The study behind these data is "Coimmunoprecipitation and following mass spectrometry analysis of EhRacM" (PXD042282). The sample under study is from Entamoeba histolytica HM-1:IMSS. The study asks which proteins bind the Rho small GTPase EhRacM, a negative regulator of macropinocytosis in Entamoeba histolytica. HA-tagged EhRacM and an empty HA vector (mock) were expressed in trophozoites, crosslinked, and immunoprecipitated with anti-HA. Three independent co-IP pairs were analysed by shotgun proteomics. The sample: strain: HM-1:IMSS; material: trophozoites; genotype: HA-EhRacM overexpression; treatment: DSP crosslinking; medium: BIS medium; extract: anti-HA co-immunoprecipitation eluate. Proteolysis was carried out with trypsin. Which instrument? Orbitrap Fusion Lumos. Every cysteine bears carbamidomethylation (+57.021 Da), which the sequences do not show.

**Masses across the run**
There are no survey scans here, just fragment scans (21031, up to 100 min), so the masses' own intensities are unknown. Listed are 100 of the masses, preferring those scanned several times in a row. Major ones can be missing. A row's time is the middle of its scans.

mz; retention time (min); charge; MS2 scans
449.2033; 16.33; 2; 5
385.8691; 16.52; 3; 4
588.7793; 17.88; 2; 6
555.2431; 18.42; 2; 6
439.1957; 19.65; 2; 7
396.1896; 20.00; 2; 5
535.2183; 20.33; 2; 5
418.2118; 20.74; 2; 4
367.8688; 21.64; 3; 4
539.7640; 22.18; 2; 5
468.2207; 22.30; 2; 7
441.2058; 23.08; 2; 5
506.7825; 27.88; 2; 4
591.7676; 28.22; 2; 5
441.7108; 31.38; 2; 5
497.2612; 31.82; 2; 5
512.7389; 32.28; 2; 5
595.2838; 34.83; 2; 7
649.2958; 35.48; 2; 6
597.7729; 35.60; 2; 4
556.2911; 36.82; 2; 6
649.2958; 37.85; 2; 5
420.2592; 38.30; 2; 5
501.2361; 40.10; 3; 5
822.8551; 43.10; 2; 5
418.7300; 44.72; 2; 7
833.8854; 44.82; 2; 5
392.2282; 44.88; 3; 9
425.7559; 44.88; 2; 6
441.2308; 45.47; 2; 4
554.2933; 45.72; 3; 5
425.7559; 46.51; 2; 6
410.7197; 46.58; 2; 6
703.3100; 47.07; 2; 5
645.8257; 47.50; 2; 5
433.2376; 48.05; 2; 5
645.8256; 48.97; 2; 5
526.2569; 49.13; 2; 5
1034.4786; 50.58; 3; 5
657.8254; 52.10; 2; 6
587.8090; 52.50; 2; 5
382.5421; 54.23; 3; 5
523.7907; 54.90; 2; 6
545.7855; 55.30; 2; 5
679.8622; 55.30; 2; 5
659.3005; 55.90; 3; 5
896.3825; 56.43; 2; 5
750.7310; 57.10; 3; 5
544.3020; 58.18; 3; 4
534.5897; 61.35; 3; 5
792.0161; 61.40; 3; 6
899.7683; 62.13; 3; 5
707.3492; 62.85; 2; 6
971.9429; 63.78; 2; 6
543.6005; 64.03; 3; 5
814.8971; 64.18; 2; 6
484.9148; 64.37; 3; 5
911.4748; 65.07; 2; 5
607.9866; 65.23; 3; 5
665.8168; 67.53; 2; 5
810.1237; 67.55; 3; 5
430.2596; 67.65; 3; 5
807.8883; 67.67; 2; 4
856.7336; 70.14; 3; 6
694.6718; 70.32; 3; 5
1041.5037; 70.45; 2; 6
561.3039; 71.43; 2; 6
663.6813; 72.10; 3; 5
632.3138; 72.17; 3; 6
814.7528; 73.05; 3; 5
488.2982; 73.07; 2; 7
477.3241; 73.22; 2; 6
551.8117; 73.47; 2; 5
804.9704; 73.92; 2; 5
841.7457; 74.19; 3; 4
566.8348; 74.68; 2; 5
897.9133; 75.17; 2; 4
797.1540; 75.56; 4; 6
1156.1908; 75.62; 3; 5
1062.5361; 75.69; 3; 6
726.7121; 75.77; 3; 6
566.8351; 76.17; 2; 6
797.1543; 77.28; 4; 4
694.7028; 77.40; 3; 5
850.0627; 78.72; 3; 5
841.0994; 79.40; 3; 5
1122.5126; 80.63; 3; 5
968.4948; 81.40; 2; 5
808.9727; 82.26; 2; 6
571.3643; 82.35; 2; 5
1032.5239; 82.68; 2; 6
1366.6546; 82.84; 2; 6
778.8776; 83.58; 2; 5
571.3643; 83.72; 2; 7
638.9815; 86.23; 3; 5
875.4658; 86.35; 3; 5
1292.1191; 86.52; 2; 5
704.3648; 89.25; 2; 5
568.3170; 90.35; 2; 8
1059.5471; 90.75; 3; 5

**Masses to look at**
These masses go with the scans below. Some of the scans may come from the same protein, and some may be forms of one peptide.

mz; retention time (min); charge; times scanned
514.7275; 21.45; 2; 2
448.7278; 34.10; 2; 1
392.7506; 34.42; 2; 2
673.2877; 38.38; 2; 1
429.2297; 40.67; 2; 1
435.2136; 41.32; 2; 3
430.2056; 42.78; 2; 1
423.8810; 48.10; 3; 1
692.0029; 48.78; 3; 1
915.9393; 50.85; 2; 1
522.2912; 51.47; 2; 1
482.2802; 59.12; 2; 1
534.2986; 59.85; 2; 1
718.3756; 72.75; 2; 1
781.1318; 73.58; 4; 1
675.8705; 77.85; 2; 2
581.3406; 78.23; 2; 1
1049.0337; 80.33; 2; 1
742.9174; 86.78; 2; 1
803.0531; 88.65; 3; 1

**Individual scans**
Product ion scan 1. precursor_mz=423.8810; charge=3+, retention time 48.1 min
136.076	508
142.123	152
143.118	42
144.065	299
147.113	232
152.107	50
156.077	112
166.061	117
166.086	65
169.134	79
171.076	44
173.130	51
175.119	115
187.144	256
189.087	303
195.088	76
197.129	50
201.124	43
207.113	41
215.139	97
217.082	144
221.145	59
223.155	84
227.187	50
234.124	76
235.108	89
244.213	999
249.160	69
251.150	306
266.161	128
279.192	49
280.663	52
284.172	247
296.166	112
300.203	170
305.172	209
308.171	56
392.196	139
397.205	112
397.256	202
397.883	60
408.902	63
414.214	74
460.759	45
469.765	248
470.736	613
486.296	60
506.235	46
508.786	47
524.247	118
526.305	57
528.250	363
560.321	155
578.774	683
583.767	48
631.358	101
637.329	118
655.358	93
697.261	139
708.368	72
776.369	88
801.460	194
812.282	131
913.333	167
Fragment matches: 147.113 = y1, 392.196 = y3, 397.205 = y7(2+), 470.736 = y8(2+), 528.250 = y9(2+), 578.774 = y10(2+), 215.139 = b2, 776.369 = y7-NH3, 197.129 = b2-H2O, 187.144 = a2
Matches:
1. ITDFGTSRMNK, 0.99
Protein: a variant or close relative of Protein kinase domain containing protein (EHI_118810, C4LYM9)
Likely also present: DTLHGLAYLHK (3+, m/z 423.23): 217.082 = b2, 284.172 = y2, 397.256 = y3, 524.247 = b5, 560.321 = y4, 631.358 = y5, 637.329 = b6, 708.368 = b7, 801.460 = y7

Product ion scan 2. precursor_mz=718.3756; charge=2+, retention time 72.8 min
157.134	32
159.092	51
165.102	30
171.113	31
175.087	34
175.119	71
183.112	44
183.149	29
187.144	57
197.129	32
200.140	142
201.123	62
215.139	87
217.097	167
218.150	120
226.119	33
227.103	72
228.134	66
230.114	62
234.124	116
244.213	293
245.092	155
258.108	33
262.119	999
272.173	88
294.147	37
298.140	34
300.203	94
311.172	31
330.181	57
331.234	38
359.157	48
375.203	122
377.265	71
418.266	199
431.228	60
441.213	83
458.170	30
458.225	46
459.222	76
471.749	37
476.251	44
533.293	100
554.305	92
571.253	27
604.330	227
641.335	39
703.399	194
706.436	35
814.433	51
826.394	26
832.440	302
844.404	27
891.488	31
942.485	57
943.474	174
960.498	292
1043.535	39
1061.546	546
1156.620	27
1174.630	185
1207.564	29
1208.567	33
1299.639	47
Fragment matches: 218.150 = y2, 331.234 = y3, 418.266 = y4, 533.293 = y5, 604.330 = y6, 703.399 = y7, 832.440 = y8, 960.498 = y9, 1061.546 = y10, 1174.630 = y11, 262.119 = b2, 375.203 = b3, 476.251 = b4, 200.140 = y2-H2O, 201.123 = y2-NH3, 814.433 = y8-H2O, 942.485 = y9-H2O, 943.474 = y9-NH3, 471.749 = y9-H2O(2+), 1043.535 = y10-H2O, 1156.620 = y11-H2O, 245.092 = b2-NH3, 459.222 = b4-NH3, 234.124 = a2, 171.113 = internal-VA, 187.144 = internal-LT-CO, 197.129 = internal-LT-H2O, 215.139 = internal-LT, 228.134 = internal-NL, 230.114 = internal-TQ, 258.108 = internal-QE, 359.157 = internal-TQE, 458.225 = internal-TQEV
Matches:
1. FNLTQEVADSLAK, 0.99
Protein: Protein kinase domain containing protein (EHI_118810, C4LYM9)

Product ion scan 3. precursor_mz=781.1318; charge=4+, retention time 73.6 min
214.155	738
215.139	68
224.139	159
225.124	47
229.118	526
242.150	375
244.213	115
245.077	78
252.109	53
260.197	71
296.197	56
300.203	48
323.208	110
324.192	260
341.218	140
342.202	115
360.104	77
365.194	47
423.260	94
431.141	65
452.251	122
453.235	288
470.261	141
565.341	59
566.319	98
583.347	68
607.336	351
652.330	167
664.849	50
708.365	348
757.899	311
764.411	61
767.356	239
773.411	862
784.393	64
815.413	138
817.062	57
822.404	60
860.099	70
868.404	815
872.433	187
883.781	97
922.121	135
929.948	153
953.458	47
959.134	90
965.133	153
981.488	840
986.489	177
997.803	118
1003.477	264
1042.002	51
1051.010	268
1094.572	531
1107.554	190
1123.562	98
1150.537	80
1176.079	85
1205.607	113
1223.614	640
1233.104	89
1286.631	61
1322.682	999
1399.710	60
Fragment matches: 607.336 = y10(2+), 664.849 = y11(2+), 708.365 = y12(2+), 757.899 = y13(2+), 815.413 = y14(2+), 872.433 = y15(2+), 929.948 = y16(2+), 986.489 = y17(2+), 1051.010 = y18(2+), 1107.554 = y19(2+), 1176.079 = y20(2+), 784.393 = y20(3+), 1233.104 = y21(2+), 822.404 = y21(3+), 860.099 = y22(3+), 883.781 = y23(3+), 922.121 = y24(3+), 965.133 = y25(3+), 1003.477 = y26(3+), 229.118 = b2, 1150.537 = b10, 1042.002 = y18-H2O(2+), 341.218 = internal-IIN, 360.104 = internal-DED, 365.194 = internal-INH, 431.141 = internal-DEDA, 470.261 = internal-EIIN
Matches:
1. LDEDAINHLELDNDVSDGRIEEIINNR, 0.99
Protein: Protein kinase domain containing protein (EHI_118810, C4LYM9)

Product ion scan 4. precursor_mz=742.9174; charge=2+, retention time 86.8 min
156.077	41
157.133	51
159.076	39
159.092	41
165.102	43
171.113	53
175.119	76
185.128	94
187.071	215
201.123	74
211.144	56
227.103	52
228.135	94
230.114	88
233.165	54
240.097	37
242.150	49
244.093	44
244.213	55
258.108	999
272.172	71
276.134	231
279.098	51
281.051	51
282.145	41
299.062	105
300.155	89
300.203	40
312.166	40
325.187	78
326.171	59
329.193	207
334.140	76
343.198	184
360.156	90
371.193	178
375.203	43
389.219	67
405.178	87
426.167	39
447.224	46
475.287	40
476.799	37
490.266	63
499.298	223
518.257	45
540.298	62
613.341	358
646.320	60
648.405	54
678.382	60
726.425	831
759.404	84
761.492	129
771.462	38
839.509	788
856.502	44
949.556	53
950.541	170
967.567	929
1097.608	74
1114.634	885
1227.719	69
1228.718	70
Fragment matches: 175.119 = y1, 272.172 = y2, 329.193 = y3, 499.298 = y5, 613.341 = y6, 726.425 = y7, 839.509 = y8, 967.567 = y9, 1114.634 = y10, 1227.719 = y11, 187.071 = b2, 258.108 = b3, 371.193 = b4, 518.257 = b5, 646.320 = b6, 759.404 = b7, 312.166 = y3-NH3, 950.541 = y9-NH3, 1097.608 = y10-NH3, 240.097 = b3-H2O, 159.076 = a2, 230.114 = a3, 343.198 = a4, 490.266 = a5, 157.133 = internal-AL-CO, 171.113 = internal-GL, 185.128 = internal-AL, 228.135 = internal-LN, 242.150 = internal-QI, 276.134 = internal-FQ, 300.155 = internal-DAL, 325.187 = internal-GLGP, 389.219 = internal-LFQ, 447.224 = internal-DALF, 1228.718 = y11+i
Matches:
1. ADALFQILNGLGPR, 0.99
Protein: Maelstrom domain-containing protein (EHI_131520, C4M9Z0)

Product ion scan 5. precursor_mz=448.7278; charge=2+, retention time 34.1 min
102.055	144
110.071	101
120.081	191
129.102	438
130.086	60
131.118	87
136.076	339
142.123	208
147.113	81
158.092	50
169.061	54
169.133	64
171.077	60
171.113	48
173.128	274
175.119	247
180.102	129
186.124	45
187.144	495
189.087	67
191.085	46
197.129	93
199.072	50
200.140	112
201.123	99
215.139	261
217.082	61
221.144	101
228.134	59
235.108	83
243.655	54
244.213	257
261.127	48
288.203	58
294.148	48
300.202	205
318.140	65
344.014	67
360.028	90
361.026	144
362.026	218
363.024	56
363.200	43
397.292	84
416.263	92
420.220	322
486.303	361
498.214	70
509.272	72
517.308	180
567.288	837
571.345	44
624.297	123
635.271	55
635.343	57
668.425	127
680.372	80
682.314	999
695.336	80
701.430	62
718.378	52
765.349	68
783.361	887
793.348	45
Fragment matches: 175.119 = y1, 363.200 = y3, 420.220 = y4, 567.288 = y5, 682.314 = y6, 783.361 = y7, 215.139 = b2, 158.092 = y1-NH3, 765.349 = y7-H2O, 197.129 = b2-H2O, 187.144 = a2, 171.077 = internal-TS-H2O, 189.087 = internal-TS, 199.072 = internal-TD-H2O, 217.082 = internal-TD, 120.081 = immonium F
Matches:
1. ITDFGTSR, 0.99
Protein: Protein kinase domain containing protein (EHI_118810, C4LYM9)

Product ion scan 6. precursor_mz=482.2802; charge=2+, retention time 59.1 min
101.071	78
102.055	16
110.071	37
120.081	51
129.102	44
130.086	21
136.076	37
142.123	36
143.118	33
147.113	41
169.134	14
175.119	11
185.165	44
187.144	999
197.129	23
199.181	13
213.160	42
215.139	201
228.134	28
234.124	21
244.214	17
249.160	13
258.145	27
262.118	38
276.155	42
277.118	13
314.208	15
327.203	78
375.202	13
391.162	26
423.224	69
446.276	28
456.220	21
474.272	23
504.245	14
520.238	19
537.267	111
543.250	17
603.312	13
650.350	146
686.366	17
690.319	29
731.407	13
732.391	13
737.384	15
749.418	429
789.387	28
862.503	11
Fragment matches: 147.113 = y1, 276.155 = y2, 423.224 = y3, 537.267 = y4, 650.350 = y5, 749.418 = y6, 862.503 = y7, 215.139 = b2, 314.208 = b3, 129.102 = y1-H2O, 130.086 = y1-NH3, 258.145 = y2-H2O, 520.238 = y4-NH3, 731.407 = y6-H2O, 732.391 = y6-NH3, 197.129 = b2-H2O, 187.144 = a2, 185.165 = internal-IV-CO, 213.160 = internal-IV, 228.134 = internal-LN, 234.124 = internal-NF-CO, 262.118 = internal-NF, 277.118 = internal-FE, 327.203 = internal-VLN, 375.202 = internal-LNF, 391.162 = internal-NFE, 474.272 = internal-VLNF, 504.245 = internal-LNFE, 102.055 = immonium E, 120.081 = immonium F
Matches:
1. TIVLNFEK, 0.99
Protein: Uncharacterized protein (EHI_135090, C4M0Z5)
Likely also present: LPGHFGTVNTIVFSHDGK (4+, m/z 482.25): 456.220 = y4, 543.250 = y5, 690.319 = y6, 789.387 = y7

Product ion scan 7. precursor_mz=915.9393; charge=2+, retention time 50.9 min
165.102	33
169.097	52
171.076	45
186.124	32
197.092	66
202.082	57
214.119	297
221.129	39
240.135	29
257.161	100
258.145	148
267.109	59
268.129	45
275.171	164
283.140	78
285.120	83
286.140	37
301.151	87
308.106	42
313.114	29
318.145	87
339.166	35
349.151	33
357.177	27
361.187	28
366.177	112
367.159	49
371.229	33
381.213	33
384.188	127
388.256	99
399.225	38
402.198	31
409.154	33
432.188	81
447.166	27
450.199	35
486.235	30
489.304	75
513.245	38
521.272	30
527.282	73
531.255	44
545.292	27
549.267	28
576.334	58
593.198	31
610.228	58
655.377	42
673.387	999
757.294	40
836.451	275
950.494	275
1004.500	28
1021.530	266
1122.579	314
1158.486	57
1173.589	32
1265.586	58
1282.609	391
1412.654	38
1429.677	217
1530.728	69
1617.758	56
Fragment matches: 275.171 = y2, 388.256 = y3, 489.304 = y4, 576.334 = y5, 673.387 = y6, 836.451 = y7, 950.494 = y8, 1021.530 = y9, 1122.579 = y10, 1282.609 = y11, 1429.677 = y12, 1530.728 = y13, 1617.758 = y14, 214.119 = b2, 301.151 = b3, 402.198 = b4, 549.267 = b5, 1158.486 = b10, 257.161 = y2-H2O, 258.145 = y2-NH3, 371.229 = y3-NH3, 655.377 = y6-H2O, 1004.500 = y9-NH3, 1265.586 = y11-NH3, 1412.654 = y12-NH3, 197.092 = b2-NH3, 283.140 = b3-H2O, 384.188 = b4-H2O, 531.255 = b5-H2O, 186.124 = a2, 521.272 = a5, 202.082 = internal-NS, 268.129 = internal-PST-H2O, 286.140 = internal-PST, 308.106 = internal-FC, 349.151 = internal-ANY, 399.225 = internal-PSTI, 409.154 = internal-TFC, 447.166 = internal-CTAN, 450.199 = internal-NSTF, 527.282 = internal-PSTIQ
Matches:
1. VNSTFCTANYPSTIQK, 0.99
Protein: Uncharacterized protein (EHI_135090, C4M0Z5)

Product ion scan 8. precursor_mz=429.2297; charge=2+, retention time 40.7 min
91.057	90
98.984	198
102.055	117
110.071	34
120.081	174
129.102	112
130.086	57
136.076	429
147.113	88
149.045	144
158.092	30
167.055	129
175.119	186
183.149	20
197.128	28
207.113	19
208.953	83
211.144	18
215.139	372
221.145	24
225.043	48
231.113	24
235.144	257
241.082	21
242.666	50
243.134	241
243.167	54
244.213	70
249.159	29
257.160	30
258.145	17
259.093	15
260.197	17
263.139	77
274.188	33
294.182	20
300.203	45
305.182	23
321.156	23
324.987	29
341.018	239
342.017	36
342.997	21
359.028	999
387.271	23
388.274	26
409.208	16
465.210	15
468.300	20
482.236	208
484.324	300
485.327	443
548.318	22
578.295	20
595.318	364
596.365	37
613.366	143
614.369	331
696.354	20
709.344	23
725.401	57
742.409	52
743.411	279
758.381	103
Fragment matches: 175.119 = y1, 482.236 = y4, 595.318 = y5, 758.381 = y6, 263.139 = b2, 158.092 = y1-NH3, 321.156 = y2-NH3, 465.210 = y4-NH3, 578.295 = y5-NH3, 235.144 = a2, 258.145 = internal-IGS, 136.076 = immonium Y
Matches:
1. VYIGSYR, 0.70
2. VYLGSYR, 0.05
3. anything else, 0.25
Protein: Protein kinase domain containing protein (EHI_118810, C4LYM9), if the peptide is right
Likely also present: LEEPIVR (2+, m/z 428.25): 243.134 = b2, 274.188 = y2, 387.271 = y3, 484.324 = y4, 613.366 = y5, 742.409 = y6

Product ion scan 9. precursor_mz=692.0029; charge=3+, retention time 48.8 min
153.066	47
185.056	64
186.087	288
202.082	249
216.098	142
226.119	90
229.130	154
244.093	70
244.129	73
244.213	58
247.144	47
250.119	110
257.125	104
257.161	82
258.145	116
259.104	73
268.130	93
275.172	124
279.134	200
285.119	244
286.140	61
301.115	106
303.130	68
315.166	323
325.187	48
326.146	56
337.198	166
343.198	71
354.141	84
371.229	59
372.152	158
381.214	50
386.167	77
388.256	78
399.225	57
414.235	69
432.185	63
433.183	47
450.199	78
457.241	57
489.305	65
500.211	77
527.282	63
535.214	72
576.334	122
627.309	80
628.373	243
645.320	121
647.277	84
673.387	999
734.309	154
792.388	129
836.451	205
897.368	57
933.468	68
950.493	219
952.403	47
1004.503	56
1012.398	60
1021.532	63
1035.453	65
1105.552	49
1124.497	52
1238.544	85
Against scan 7, the neutral mass is about 243.12 Da heavier. The peaks in common include scan 7's y2, y3, y4, y5, y6, y7, y8 and y9. Moved by the same mass: scan 7's b2 to 457.241 (b4 here), b4 to 645.320 (b6 here), b5 to 792.388 (b7 here).
Fragment matches: 275.172 = y2, 388.256 = y3, 489.305 = y4, 576.334 = y5, 673.387 = y6, 337.198 = y6(2+), 836.451 = y7, 950.493 = y8, 1021.532 = y9, 244.129 = b2, 343.198 = b3, 457.241 = b4, 645.320 = b6, 792.388 = b7, 1124.497 = b10, 1238.544 = b11, 257.161 = y2-H2O, 258.145 = y2-NH3, 371.229 = y3-NH3, 933.468 = y8-NH3, 1004.503 = y9-NH3, 1105.552 = y10-NH3, 226.119 = b2-H2O, 325.187 = b3-H2O, 627.309 = b6-H2O, 1035.453 = b9-H2O, 186.087 = internal-AN, 202.082 = internal-NS, 268.130 = internal-PST-H2O, 285.119 = internal-NST-H2O, 286.140 = internal-PST, 303.130 = internal-NST, 399.225 = internal-PSTI, 450.199 = internal-NSTF, 527.282 = internal-PSTIQ
Matches:
1. DKVNSTFCTANYPSTIQK, 0.99
Protein: Uncharacterized protein (EHI_135090, C4M0Z5)

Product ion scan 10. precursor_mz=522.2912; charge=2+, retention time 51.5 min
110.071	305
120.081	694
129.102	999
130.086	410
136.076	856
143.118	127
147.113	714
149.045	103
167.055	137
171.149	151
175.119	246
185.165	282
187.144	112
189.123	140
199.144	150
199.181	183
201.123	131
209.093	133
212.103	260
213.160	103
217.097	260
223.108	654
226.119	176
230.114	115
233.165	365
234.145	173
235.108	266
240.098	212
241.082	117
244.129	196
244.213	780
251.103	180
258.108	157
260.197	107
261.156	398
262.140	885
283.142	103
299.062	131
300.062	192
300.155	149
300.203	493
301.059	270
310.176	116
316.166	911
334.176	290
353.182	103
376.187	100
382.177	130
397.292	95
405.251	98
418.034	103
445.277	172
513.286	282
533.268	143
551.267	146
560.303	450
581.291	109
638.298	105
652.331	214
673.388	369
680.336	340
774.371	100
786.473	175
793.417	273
Fragment matches: 147.113 = y1, 261.156 = y2, 445.277 = y4, 560.303 = y5, 673.388 = y6, 786.473 = y7, 258.108 = b2, 129.102 = y1-H2O, 130.086 = y1-NH3, 244.129 = y2-NH3, 240.098 = b2-H2O, 241.082 = b2-NH3, 353.182 = b3-H2O, 581.291 = b5-H2O, 652.331 = b6-H2O, 230.114 = a2, 513.286 = p-H2O(2+), 300.155 = internal-IDA
Matches:
1. QEIIDALNK, 0.99
Protein: La ribonucleoprotein, putative (EHI_053830, C4MBD7)

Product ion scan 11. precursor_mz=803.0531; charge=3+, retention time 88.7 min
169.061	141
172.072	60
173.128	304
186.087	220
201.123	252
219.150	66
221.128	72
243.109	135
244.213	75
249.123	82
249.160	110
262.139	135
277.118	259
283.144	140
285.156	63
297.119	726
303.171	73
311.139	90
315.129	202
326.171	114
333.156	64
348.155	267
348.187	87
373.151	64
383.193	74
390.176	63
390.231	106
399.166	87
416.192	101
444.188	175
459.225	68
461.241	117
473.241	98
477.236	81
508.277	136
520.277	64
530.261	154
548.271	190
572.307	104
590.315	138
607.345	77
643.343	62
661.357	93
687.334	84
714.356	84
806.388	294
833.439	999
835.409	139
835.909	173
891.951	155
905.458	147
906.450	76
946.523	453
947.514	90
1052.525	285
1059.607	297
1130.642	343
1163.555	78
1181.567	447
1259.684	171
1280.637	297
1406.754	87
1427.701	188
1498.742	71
Fragment matches: 262.139 = y2, 390.231 = y3, 590.315 = y5, 806.388 = y7, 905.458 = y8, 1052.525 = y9, 1181.567 = y10, 1280.637 = y11, 1427.701 = y12, 714.356 = y12(2+), 1498.742 = y13, 835.409 = y15(2+), 891.951 = y16(2+), 315.129 = b3, 572.307 = y5-H2O, 1163.555 = y10-H2O, 169.061 = b2-H2O, 297.119 = b3-H2O, 444.188 = b4-H2O, 243.109 = internal-GNA, 285.156 = internal-LGN, 333.156 = internal-GQF, 390.176 = internal-GNAF, 835.909 = y15(2+)+i
Matches:
1. EGQFYLGNAFVEFVSEAEKDK, 0.99
Protein: La ribonucleoprotein, putative (EHI_053830, C4MBD7)
Likely also present: SLFEAIIPEVFVDK (2+, m/z 803.94): 201.123 = b2, 477.236 = b4, 508.277 = y4, 548.271 = b5, 607.345 = y5, 661.357 = b6, 833.439 = y7, 946.523 = y8, 1059.607 = y9, 1130.642 = y10, 1259.684 = y11, 1406.754 = y12

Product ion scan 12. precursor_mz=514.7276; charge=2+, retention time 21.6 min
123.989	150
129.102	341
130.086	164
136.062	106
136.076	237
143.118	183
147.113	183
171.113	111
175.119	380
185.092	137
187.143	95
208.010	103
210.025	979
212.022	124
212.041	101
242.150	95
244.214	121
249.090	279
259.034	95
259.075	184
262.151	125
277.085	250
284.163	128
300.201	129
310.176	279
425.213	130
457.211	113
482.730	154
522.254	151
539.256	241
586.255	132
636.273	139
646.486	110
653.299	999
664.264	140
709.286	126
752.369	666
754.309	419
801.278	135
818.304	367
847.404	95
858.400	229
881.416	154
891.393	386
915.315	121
Fragment matches: 175.119 = y1, 262.151 = y2, 425.213 = y3, 539.256 = y4, 653.299 = y5, 752.369 = y6, 881.416 = y7, 277.085 = b2, 636.273 = y5-NH3, 259.075 = b2-H2O, 249.090 = a2, 482.730 = p-CH4SO(2+), 136.076 = immonium Y
Matches:
1. M(+15.99)EVNNYSR, 0.99
Protein: Protein kinase domain containing protein (EHI_118810, C4LYM9)

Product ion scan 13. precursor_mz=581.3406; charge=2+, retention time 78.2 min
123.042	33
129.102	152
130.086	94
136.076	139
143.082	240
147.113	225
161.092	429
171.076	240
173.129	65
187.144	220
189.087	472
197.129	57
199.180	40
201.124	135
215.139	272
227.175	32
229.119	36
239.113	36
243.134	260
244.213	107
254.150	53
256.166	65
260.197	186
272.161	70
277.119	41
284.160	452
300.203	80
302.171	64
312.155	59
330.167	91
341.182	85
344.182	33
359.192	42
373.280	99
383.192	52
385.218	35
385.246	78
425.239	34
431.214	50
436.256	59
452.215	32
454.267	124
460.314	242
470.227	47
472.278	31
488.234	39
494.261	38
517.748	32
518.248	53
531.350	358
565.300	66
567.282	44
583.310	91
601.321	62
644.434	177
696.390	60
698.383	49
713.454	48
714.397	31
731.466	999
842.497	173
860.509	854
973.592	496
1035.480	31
Fragment matches: 147.113 = y1, 260.197 = y2, 373.280 = y3, 460.314 = y4, 531.350 = y5, 644.434 = y6, 731.466 = y7, 860.509 = y8, 973.592 = y9, 189.087 = b2, 302.171 = b3, 431.214 = b4, 518.248 = b5, 129.102 = y1-H2O, 130.086 = y1-NH3, 713.454 = y7-H2O, 842.497 = y8-H2O, 171.076 = b2-H2O, 284.160 = b3-H2O, 161.092 = a2, 173.129 = internal-SI-CO, 187.144 = internal-TL-CO, 197.129 = internal-TL-H2O, 199.180 = internal-LL-CO, 201.124 = internal-SI, 215.139 = internal-TL, 227.175 = internal-LL, 243.134 = internal-LE, 254.150 = internal-SIA-H2O, 272.161 = internal-SIA, 312.155 = internal-LES-H2O, 330.167 = internal-LES, 344.182 = internal-TLE, 359.192 = internal-SIAS, 385.246 = internal-IASL
Matches:
1. STLESIASLLK, 0.99
Protein: Protein kinase domain containing protein (EHI_118810, C4LYM9)

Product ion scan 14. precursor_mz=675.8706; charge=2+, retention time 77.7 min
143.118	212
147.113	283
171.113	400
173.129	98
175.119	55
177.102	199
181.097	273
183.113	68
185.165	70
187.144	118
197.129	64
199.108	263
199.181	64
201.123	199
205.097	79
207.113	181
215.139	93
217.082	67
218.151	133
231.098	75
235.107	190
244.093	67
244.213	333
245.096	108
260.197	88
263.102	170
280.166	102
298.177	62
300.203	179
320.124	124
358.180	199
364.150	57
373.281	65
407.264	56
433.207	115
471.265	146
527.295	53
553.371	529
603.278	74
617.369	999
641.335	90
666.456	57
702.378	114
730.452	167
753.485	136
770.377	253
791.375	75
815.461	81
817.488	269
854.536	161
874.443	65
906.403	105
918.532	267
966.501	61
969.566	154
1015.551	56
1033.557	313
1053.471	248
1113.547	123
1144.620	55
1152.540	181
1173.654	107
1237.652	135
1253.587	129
Fragment matches: 147.113 = y1, 260.197 = y2, 373.281 = y3, 617.369 = y5, 730.452 = y6, 817.488 = y7, 918.532 = y8, 1033.557 = y9, 1237.652 = y11, 171.113 = b2, 433.207 = b4, 553.371 = y5-CH4SO, 666.456 = y6-CH4SO, 753.485 = y7-CH4SO, 854.536 = y8-CH4SO, 969.566 = y9-CH4SO, 1015.551 = y9-H2O, 1173.654 = y11-CH4SO, 603.278 = b6-H2O, 143.118 = a2, 280.166 = internal-SIP-H2O, 298.177 = internal-SIP, 320.124 = internal-GFD, 358.180 = internal-IPM(+15.99), 364.150 = internal-FDT, 471.265 = internal-IPM(+15.99)L
Matches:
1. LGFDTSIPM(+15.99)LLK, 0.99
Protein: Protein kinase domain containing protein (EHI_118810, C4LYM9)

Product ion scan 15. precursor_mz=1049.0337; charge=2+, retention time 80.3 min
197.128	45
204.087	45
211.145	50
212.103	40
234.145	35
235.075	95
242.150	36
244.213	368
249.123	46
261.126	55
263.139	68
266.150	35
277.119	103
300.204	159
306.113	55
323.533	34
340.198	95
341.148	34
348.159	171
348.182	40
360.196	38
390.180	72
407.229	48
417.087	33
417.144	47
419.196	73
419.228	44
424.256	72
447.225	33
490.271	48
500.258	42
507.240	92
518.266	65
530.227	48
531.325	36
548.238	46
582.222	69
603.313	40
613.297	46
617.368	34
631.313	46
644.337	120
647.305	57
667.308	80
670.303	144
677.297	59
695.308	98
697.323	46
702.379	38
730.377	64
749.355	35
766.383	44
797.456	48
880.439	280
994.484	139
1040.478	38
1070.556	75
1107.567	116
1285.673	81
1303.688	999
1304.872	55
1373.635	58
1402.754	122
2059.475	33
Fragment matches: 234.145 = y2, 507.240 = y5, 670.303 = y6, 880.439 = y8, 994.484 = y9, 1107.567 = y10, 1303.688 = y12, 1402.754 = y13, 277.119 = b2, 348.159 = b3, 582.222 = b5, 695.308 = b6, 1285.673 = y12-H2O, 631.313 = b6-CH4SO, 677.297 = b6-H2O, 730.377 = b7-CH4SO, 249.123 = a2, 667.308 = a6, 197.128 = internal-VP, 211.145 = internal-PI, 212.103 = internal-NP, 235.075 = internal-SM(+15.99), 261.126 = internal-M(+15.99)L, 306.113 = internal-ASM(+15.99), 360.196 = internal-M(+15.99)LV, 419.196 = internal-ASM(+15.99)L, 424.256 = internal-PVLN, 447.225 = internal-SM(+15.99)LV, 647.305 = internal-PIYSAD
Matches:
1. FEASM(+15.99)LVPVLNPIYSADSK, 0.99
Protein: Protein kinase domain containing protein (EHI_118810, C4LYM9)

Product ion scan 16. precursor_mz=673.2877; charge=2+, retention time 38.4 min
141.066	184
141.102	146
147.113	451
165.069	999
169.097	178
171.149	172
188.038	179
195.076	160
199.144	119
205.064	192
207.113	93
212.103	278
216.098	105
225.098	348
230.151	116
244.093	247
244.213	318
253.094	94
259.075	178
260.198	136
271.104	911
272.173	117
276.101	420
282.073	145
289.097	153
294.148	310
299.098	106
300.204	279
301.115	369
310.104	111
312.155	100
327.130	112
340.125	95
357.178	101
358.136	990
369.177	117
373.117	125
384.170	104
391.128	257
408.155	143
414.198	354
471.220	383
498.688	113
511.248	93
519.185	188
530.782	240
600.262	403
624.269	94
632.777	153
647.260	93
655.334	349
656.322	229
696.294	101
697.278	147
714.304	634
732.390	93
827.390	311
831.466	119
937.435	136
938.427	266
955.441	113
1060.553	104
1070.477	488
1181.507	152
Fragment matches: 271.104 = y2, 358.136 = y3, 471.220 = y4, 600.262 = y5, 714.304 = y6, 827.390 = y7, 414.198 = y7(2+), 955.441 = y8, 1070.477 = y9, 276.101 = b2, 391.128 = b3, 519.185 = b4, 253.094 = y2-H2O, 340.125 = y3-H2O, 696.294 = y6-H2O, 697.278 = y6-NH3, 937.435 = y8-H2O, 938.427 = y8-NH3, 1181.507 = y10-NH3, 212.103 = b2-CH4SO, 259.075 = b2-NH3, 327.130 = b3-CH4SO, 373.117 = b3-H2O, 216.098 = internal-QD-CO, 225.098 = internal-SH, 244.093 = internal-QD, 357.178 = internal-DQL
Matches:
1. M(+15.99)QDQLNEISHD, 0.99
Protein: Protein kinase domain containing protein (EHI_118810, C4LYM9)

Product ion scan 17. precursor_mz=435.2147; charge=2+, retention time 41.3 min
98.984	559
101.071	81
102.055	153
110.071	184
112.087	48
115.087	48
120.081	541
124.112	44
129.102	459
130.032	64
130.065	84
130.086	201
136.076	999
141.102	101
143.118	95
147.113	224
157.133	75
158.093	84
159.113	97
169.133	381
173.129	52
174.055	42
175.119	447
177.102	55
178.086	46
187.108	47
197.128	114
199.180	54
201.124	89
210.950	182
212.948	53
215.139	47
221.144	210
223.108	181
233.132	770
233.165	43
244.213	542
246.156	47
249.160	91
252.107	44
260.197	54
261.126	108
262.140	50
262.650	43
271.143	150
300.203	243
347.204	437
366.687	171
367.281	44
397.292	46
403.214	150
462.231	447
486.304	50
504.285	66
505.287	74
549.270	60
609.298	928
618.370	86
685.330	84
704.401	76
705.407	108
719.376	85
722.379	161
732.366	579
Fragment matches: 175.119 = y1, 246.156 = y2, 347.204 = y3, 462.231 = y4, 609.298 = y5, 722.379 = y6, 261.126 = b2, 158.093 = y1-NH3, 223.108 = y4-NH3(2+), 197.128 = b2-CH4SO, 233.132 = a2, 403.214 = p-CH4SO(2+), 112.087 = immonium R-NH3, 120.081 = immonium F
Matches:
1. M(+15.99)LFDTAR, 0.99
Protein: Protein kinase domain containing protein (EHI_118810, C4LYM9)

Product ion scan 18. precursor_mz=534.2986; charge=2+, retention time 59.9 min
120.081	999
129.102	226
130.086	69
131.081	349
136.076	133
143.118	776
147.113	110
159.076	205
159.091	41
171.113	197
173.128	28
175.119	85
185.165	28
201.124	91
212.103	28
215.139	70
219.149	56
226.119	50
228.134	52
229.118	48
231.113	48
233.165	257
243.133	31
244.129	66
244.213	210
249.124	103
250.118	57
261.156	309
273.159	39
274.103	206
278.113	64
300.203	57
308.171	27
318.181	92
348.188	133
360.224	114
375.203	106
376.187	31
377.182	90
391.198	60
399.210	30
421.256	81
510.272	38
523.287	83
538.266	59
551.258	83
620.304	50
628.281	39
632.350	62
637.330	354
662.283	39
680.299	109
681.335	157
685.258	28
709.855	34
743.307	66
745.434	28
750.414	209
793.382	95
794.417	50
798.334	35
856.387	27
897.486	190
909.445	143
Fragment matches: 147.113 = y1, 261.156 = y2, 360.224 = y3, 523.287 = y4, 637.330 = y5, 750.414 = y6, 897.486 = y7, 171.113 = b2, 318.181 = b3, 129.102 = y1-H2O, 130.086 = y1-NH3, 244.129 = y2-NH3, 620.304 = y5-NH3, 143.118 = a2, 228.134 = internal-IN, 250.118 = internal-NY-CO, 278.113 = internal-NY, 375.203 = internal-FIN, 377.182 = internal-NYV, 391.198 = internal-INY, 538.266 = internal-FINY, 120.081 = immonium F, 136.076 = immonium Y
Matches:
1. GIFINYVNK, 0.99
Protein: Uncharacterized protein (EHI_135090, C4M0Z5)

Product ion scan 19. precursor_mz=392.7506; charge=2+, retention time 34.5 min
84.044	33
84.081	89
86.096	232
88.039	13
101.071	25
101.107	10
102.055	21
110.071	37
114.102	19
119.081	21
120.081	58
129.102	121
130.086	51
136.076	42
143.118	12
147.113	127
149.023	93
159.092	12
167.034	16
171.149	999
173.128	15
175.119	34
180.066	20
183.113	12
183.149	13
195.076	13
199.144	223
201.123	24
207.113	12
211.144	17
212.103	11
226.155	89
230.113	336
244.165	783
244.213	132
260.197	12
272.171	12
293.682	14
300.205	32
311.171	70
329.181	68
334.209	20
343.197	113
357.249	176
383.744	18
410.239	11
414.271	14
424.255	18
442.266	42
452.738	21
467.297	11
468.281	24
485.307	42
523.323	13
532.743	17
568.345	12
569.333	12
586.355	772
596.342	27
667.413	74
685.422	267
Fragment matches: 147.113 = y1, 244.165 = y2, 357.249 = y3, 485.307 = y4, 586.355 = y5, 293.682 = y5(2+), 685.422 = y6, 199.144 = b2, 129.102 = y1-H2O, 130.086 = y1-NH3, 226.155 = y2-H2O, 467.297 = y4-H2O, 468.281 = y4-NH3, 568.345 = y5-H2O, 569.333 = y5-NH3, 667.413 = y6-H2O, 334.209 = y6-H2O(2+), 410.239 = b4-H2O, 523.323 = b5-H2O, 171.149 = a2, 383.744 = p-H2O(2+), 173.128 = internal-VT-CO, 183.113 = internal-VT-H2O, 183.149 = internal-LP-CO, 201.123 = internal-VT, 211.144 = internal-LP, 212.103 = internal-TQ-H2O, 230.113 = internal-TQ, 311.171 = internal-VTQ-H2O, 329.181 = internal-VTQ, 343.197 = internal-TQL, 442.266 = internal-VTQL, 84.044 = immonium Q-NH3, 84.081 = immonium K-NH3, 86.096 = immonium L/I, 101.071 = immonium Q, 101.107 = immonium K
Matches:
1. VVTQLPK, 0.99
Protein: Uncharacterized protein (EHI_135090, C4M0Z5)

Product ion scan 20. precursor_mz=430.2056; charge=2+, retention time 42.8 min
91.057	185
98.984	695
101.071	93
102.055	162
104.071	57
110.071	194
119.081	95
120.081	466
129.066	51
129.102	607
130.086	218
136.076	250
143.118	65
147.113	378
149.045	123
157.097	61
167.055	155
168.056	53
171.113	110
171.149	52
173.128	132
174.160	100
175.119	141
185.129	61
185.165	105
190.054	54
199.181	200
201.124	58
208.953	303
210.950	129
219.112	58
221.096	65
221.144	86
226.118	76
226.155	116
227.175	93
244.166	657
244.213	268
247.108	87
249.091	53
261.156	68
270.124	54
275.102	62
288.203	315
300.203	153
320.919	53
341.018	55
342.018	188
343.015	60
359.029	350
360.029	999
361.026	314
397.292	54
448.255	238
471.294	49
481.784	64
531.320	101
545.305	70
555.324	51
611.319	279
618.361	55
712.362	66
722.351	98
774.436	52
Fragment matches: 147.113 = y1, 244.166 = y2, 448.255 = y4, 611.319 = y5, 712.362 = y6, 249.091 = b2, 129.102 = y1-H2O, 130.086 = y1-NH3, 226.155 = y2-H2O, 221.096 = a2, 120.081 = immonium F, 136.076 = immonium Y
Matches:
1. M(+15.99)TYGFPK, 0.99
Protein: Uncharacterized protein (EHI_135090, C4M0Z5)

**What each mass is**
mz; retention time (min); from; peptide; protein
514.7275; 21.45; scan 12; M(+15.99)EVNNYSR; Protein kinase domain containing protein (C4LYM9)
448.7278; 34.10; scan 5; ITDFGTSR; Protein kinase domain containing protein (C4LYM9)
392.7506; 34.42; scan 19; VVTQLPK; Uncharacterized protein (C4M0Z5)
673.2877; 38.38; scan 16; M(+15.99)QDQLNEISHD; Protein kinase domain containing protein (C4LYM9)
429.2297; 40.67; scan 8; VYIGSYR (uncertain); Protein kinase domain containing protein (C4LYM9), if the peptide is right
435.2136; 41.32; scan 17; M(+15.99)LFDTAR; Protein kinase domain containing protein (C4LYM9)
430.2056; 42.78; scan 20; M(+15.99)TYGFPK; Uncharacterized protein (C4M0Z5)
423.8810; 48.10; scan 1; ITDFGTSRMNK; a variant or close relative of Protein kinase domain containing protein (C4LYM9)
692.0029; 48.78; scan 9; DKVNSTFCTANYPSTIQK; Uncharacterized protein (C4M0Z5)
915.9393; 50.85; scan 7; VNSTFCTANYPSTIQK; Uncharacterized protein (C4M0Z5)
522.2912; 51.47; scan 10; QEIIDALNK; La ribonucleoprotein, putative (C4MBD7)
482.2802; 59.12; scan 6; TIVLNFEK; Uncharacterized protein (C4M0Z5)
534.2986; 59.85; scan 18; GIFINYVNK; Uncharacterized protein (C4M0Z5)
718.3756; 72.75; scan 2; FNLTQEVADSLAK; Protein kinase domain containing protein (C4LYM9)
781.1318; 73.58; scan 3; LDEDAINHLELDNDVSDGRIEEIINNR; Protein kinase domain containing protein (C4LYM9)
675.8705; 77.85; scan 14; LGFDTSIPM(+15.99)LLK; Protein kinase domain containing protein (C4LYM9)
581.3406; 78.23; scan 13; STLESIASLLK; Protein kinase domain containing protein (C4LYM9)
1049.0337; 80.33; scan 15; FEASM(+15.99)LVPVLNPIYSADSK; Protein kinase domain containing protein (C4LYM9)
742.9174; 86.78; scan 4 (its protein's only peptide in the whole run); ADALFQILNGLGPR; Maelstrom domain-containing protein (C4M9Z0) (rests on one peptide)
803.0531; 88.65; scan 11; EGQFYLGNAFVEFVSEAEKDK; La ribonucleoprotein, putative (C4MBD7)

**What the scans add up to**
- Scans 1, 2, 3, 5, 12, 13, 14, 15, 16 and 17: 10 peptides of Protein kinase domain containing protein (EHI_118810, C4LYM9) or of its close relatives. Scan 8 may belong here too.
- Scans 6, 7, 9, 18, 19 and 20: 6 peptides of Uncharacterized protein (EHI_135090, C4M0Z5). These scans cover residues 1-7, 44-68, 133-140 and 174-182 of its 367 residues.
- Scans 10 and 11: 2 peptides of La ribonucleoprotein, putative (EHI_053830, C4MBD7). These scans cover residues 103-111 and 127-147 of its 347 residues.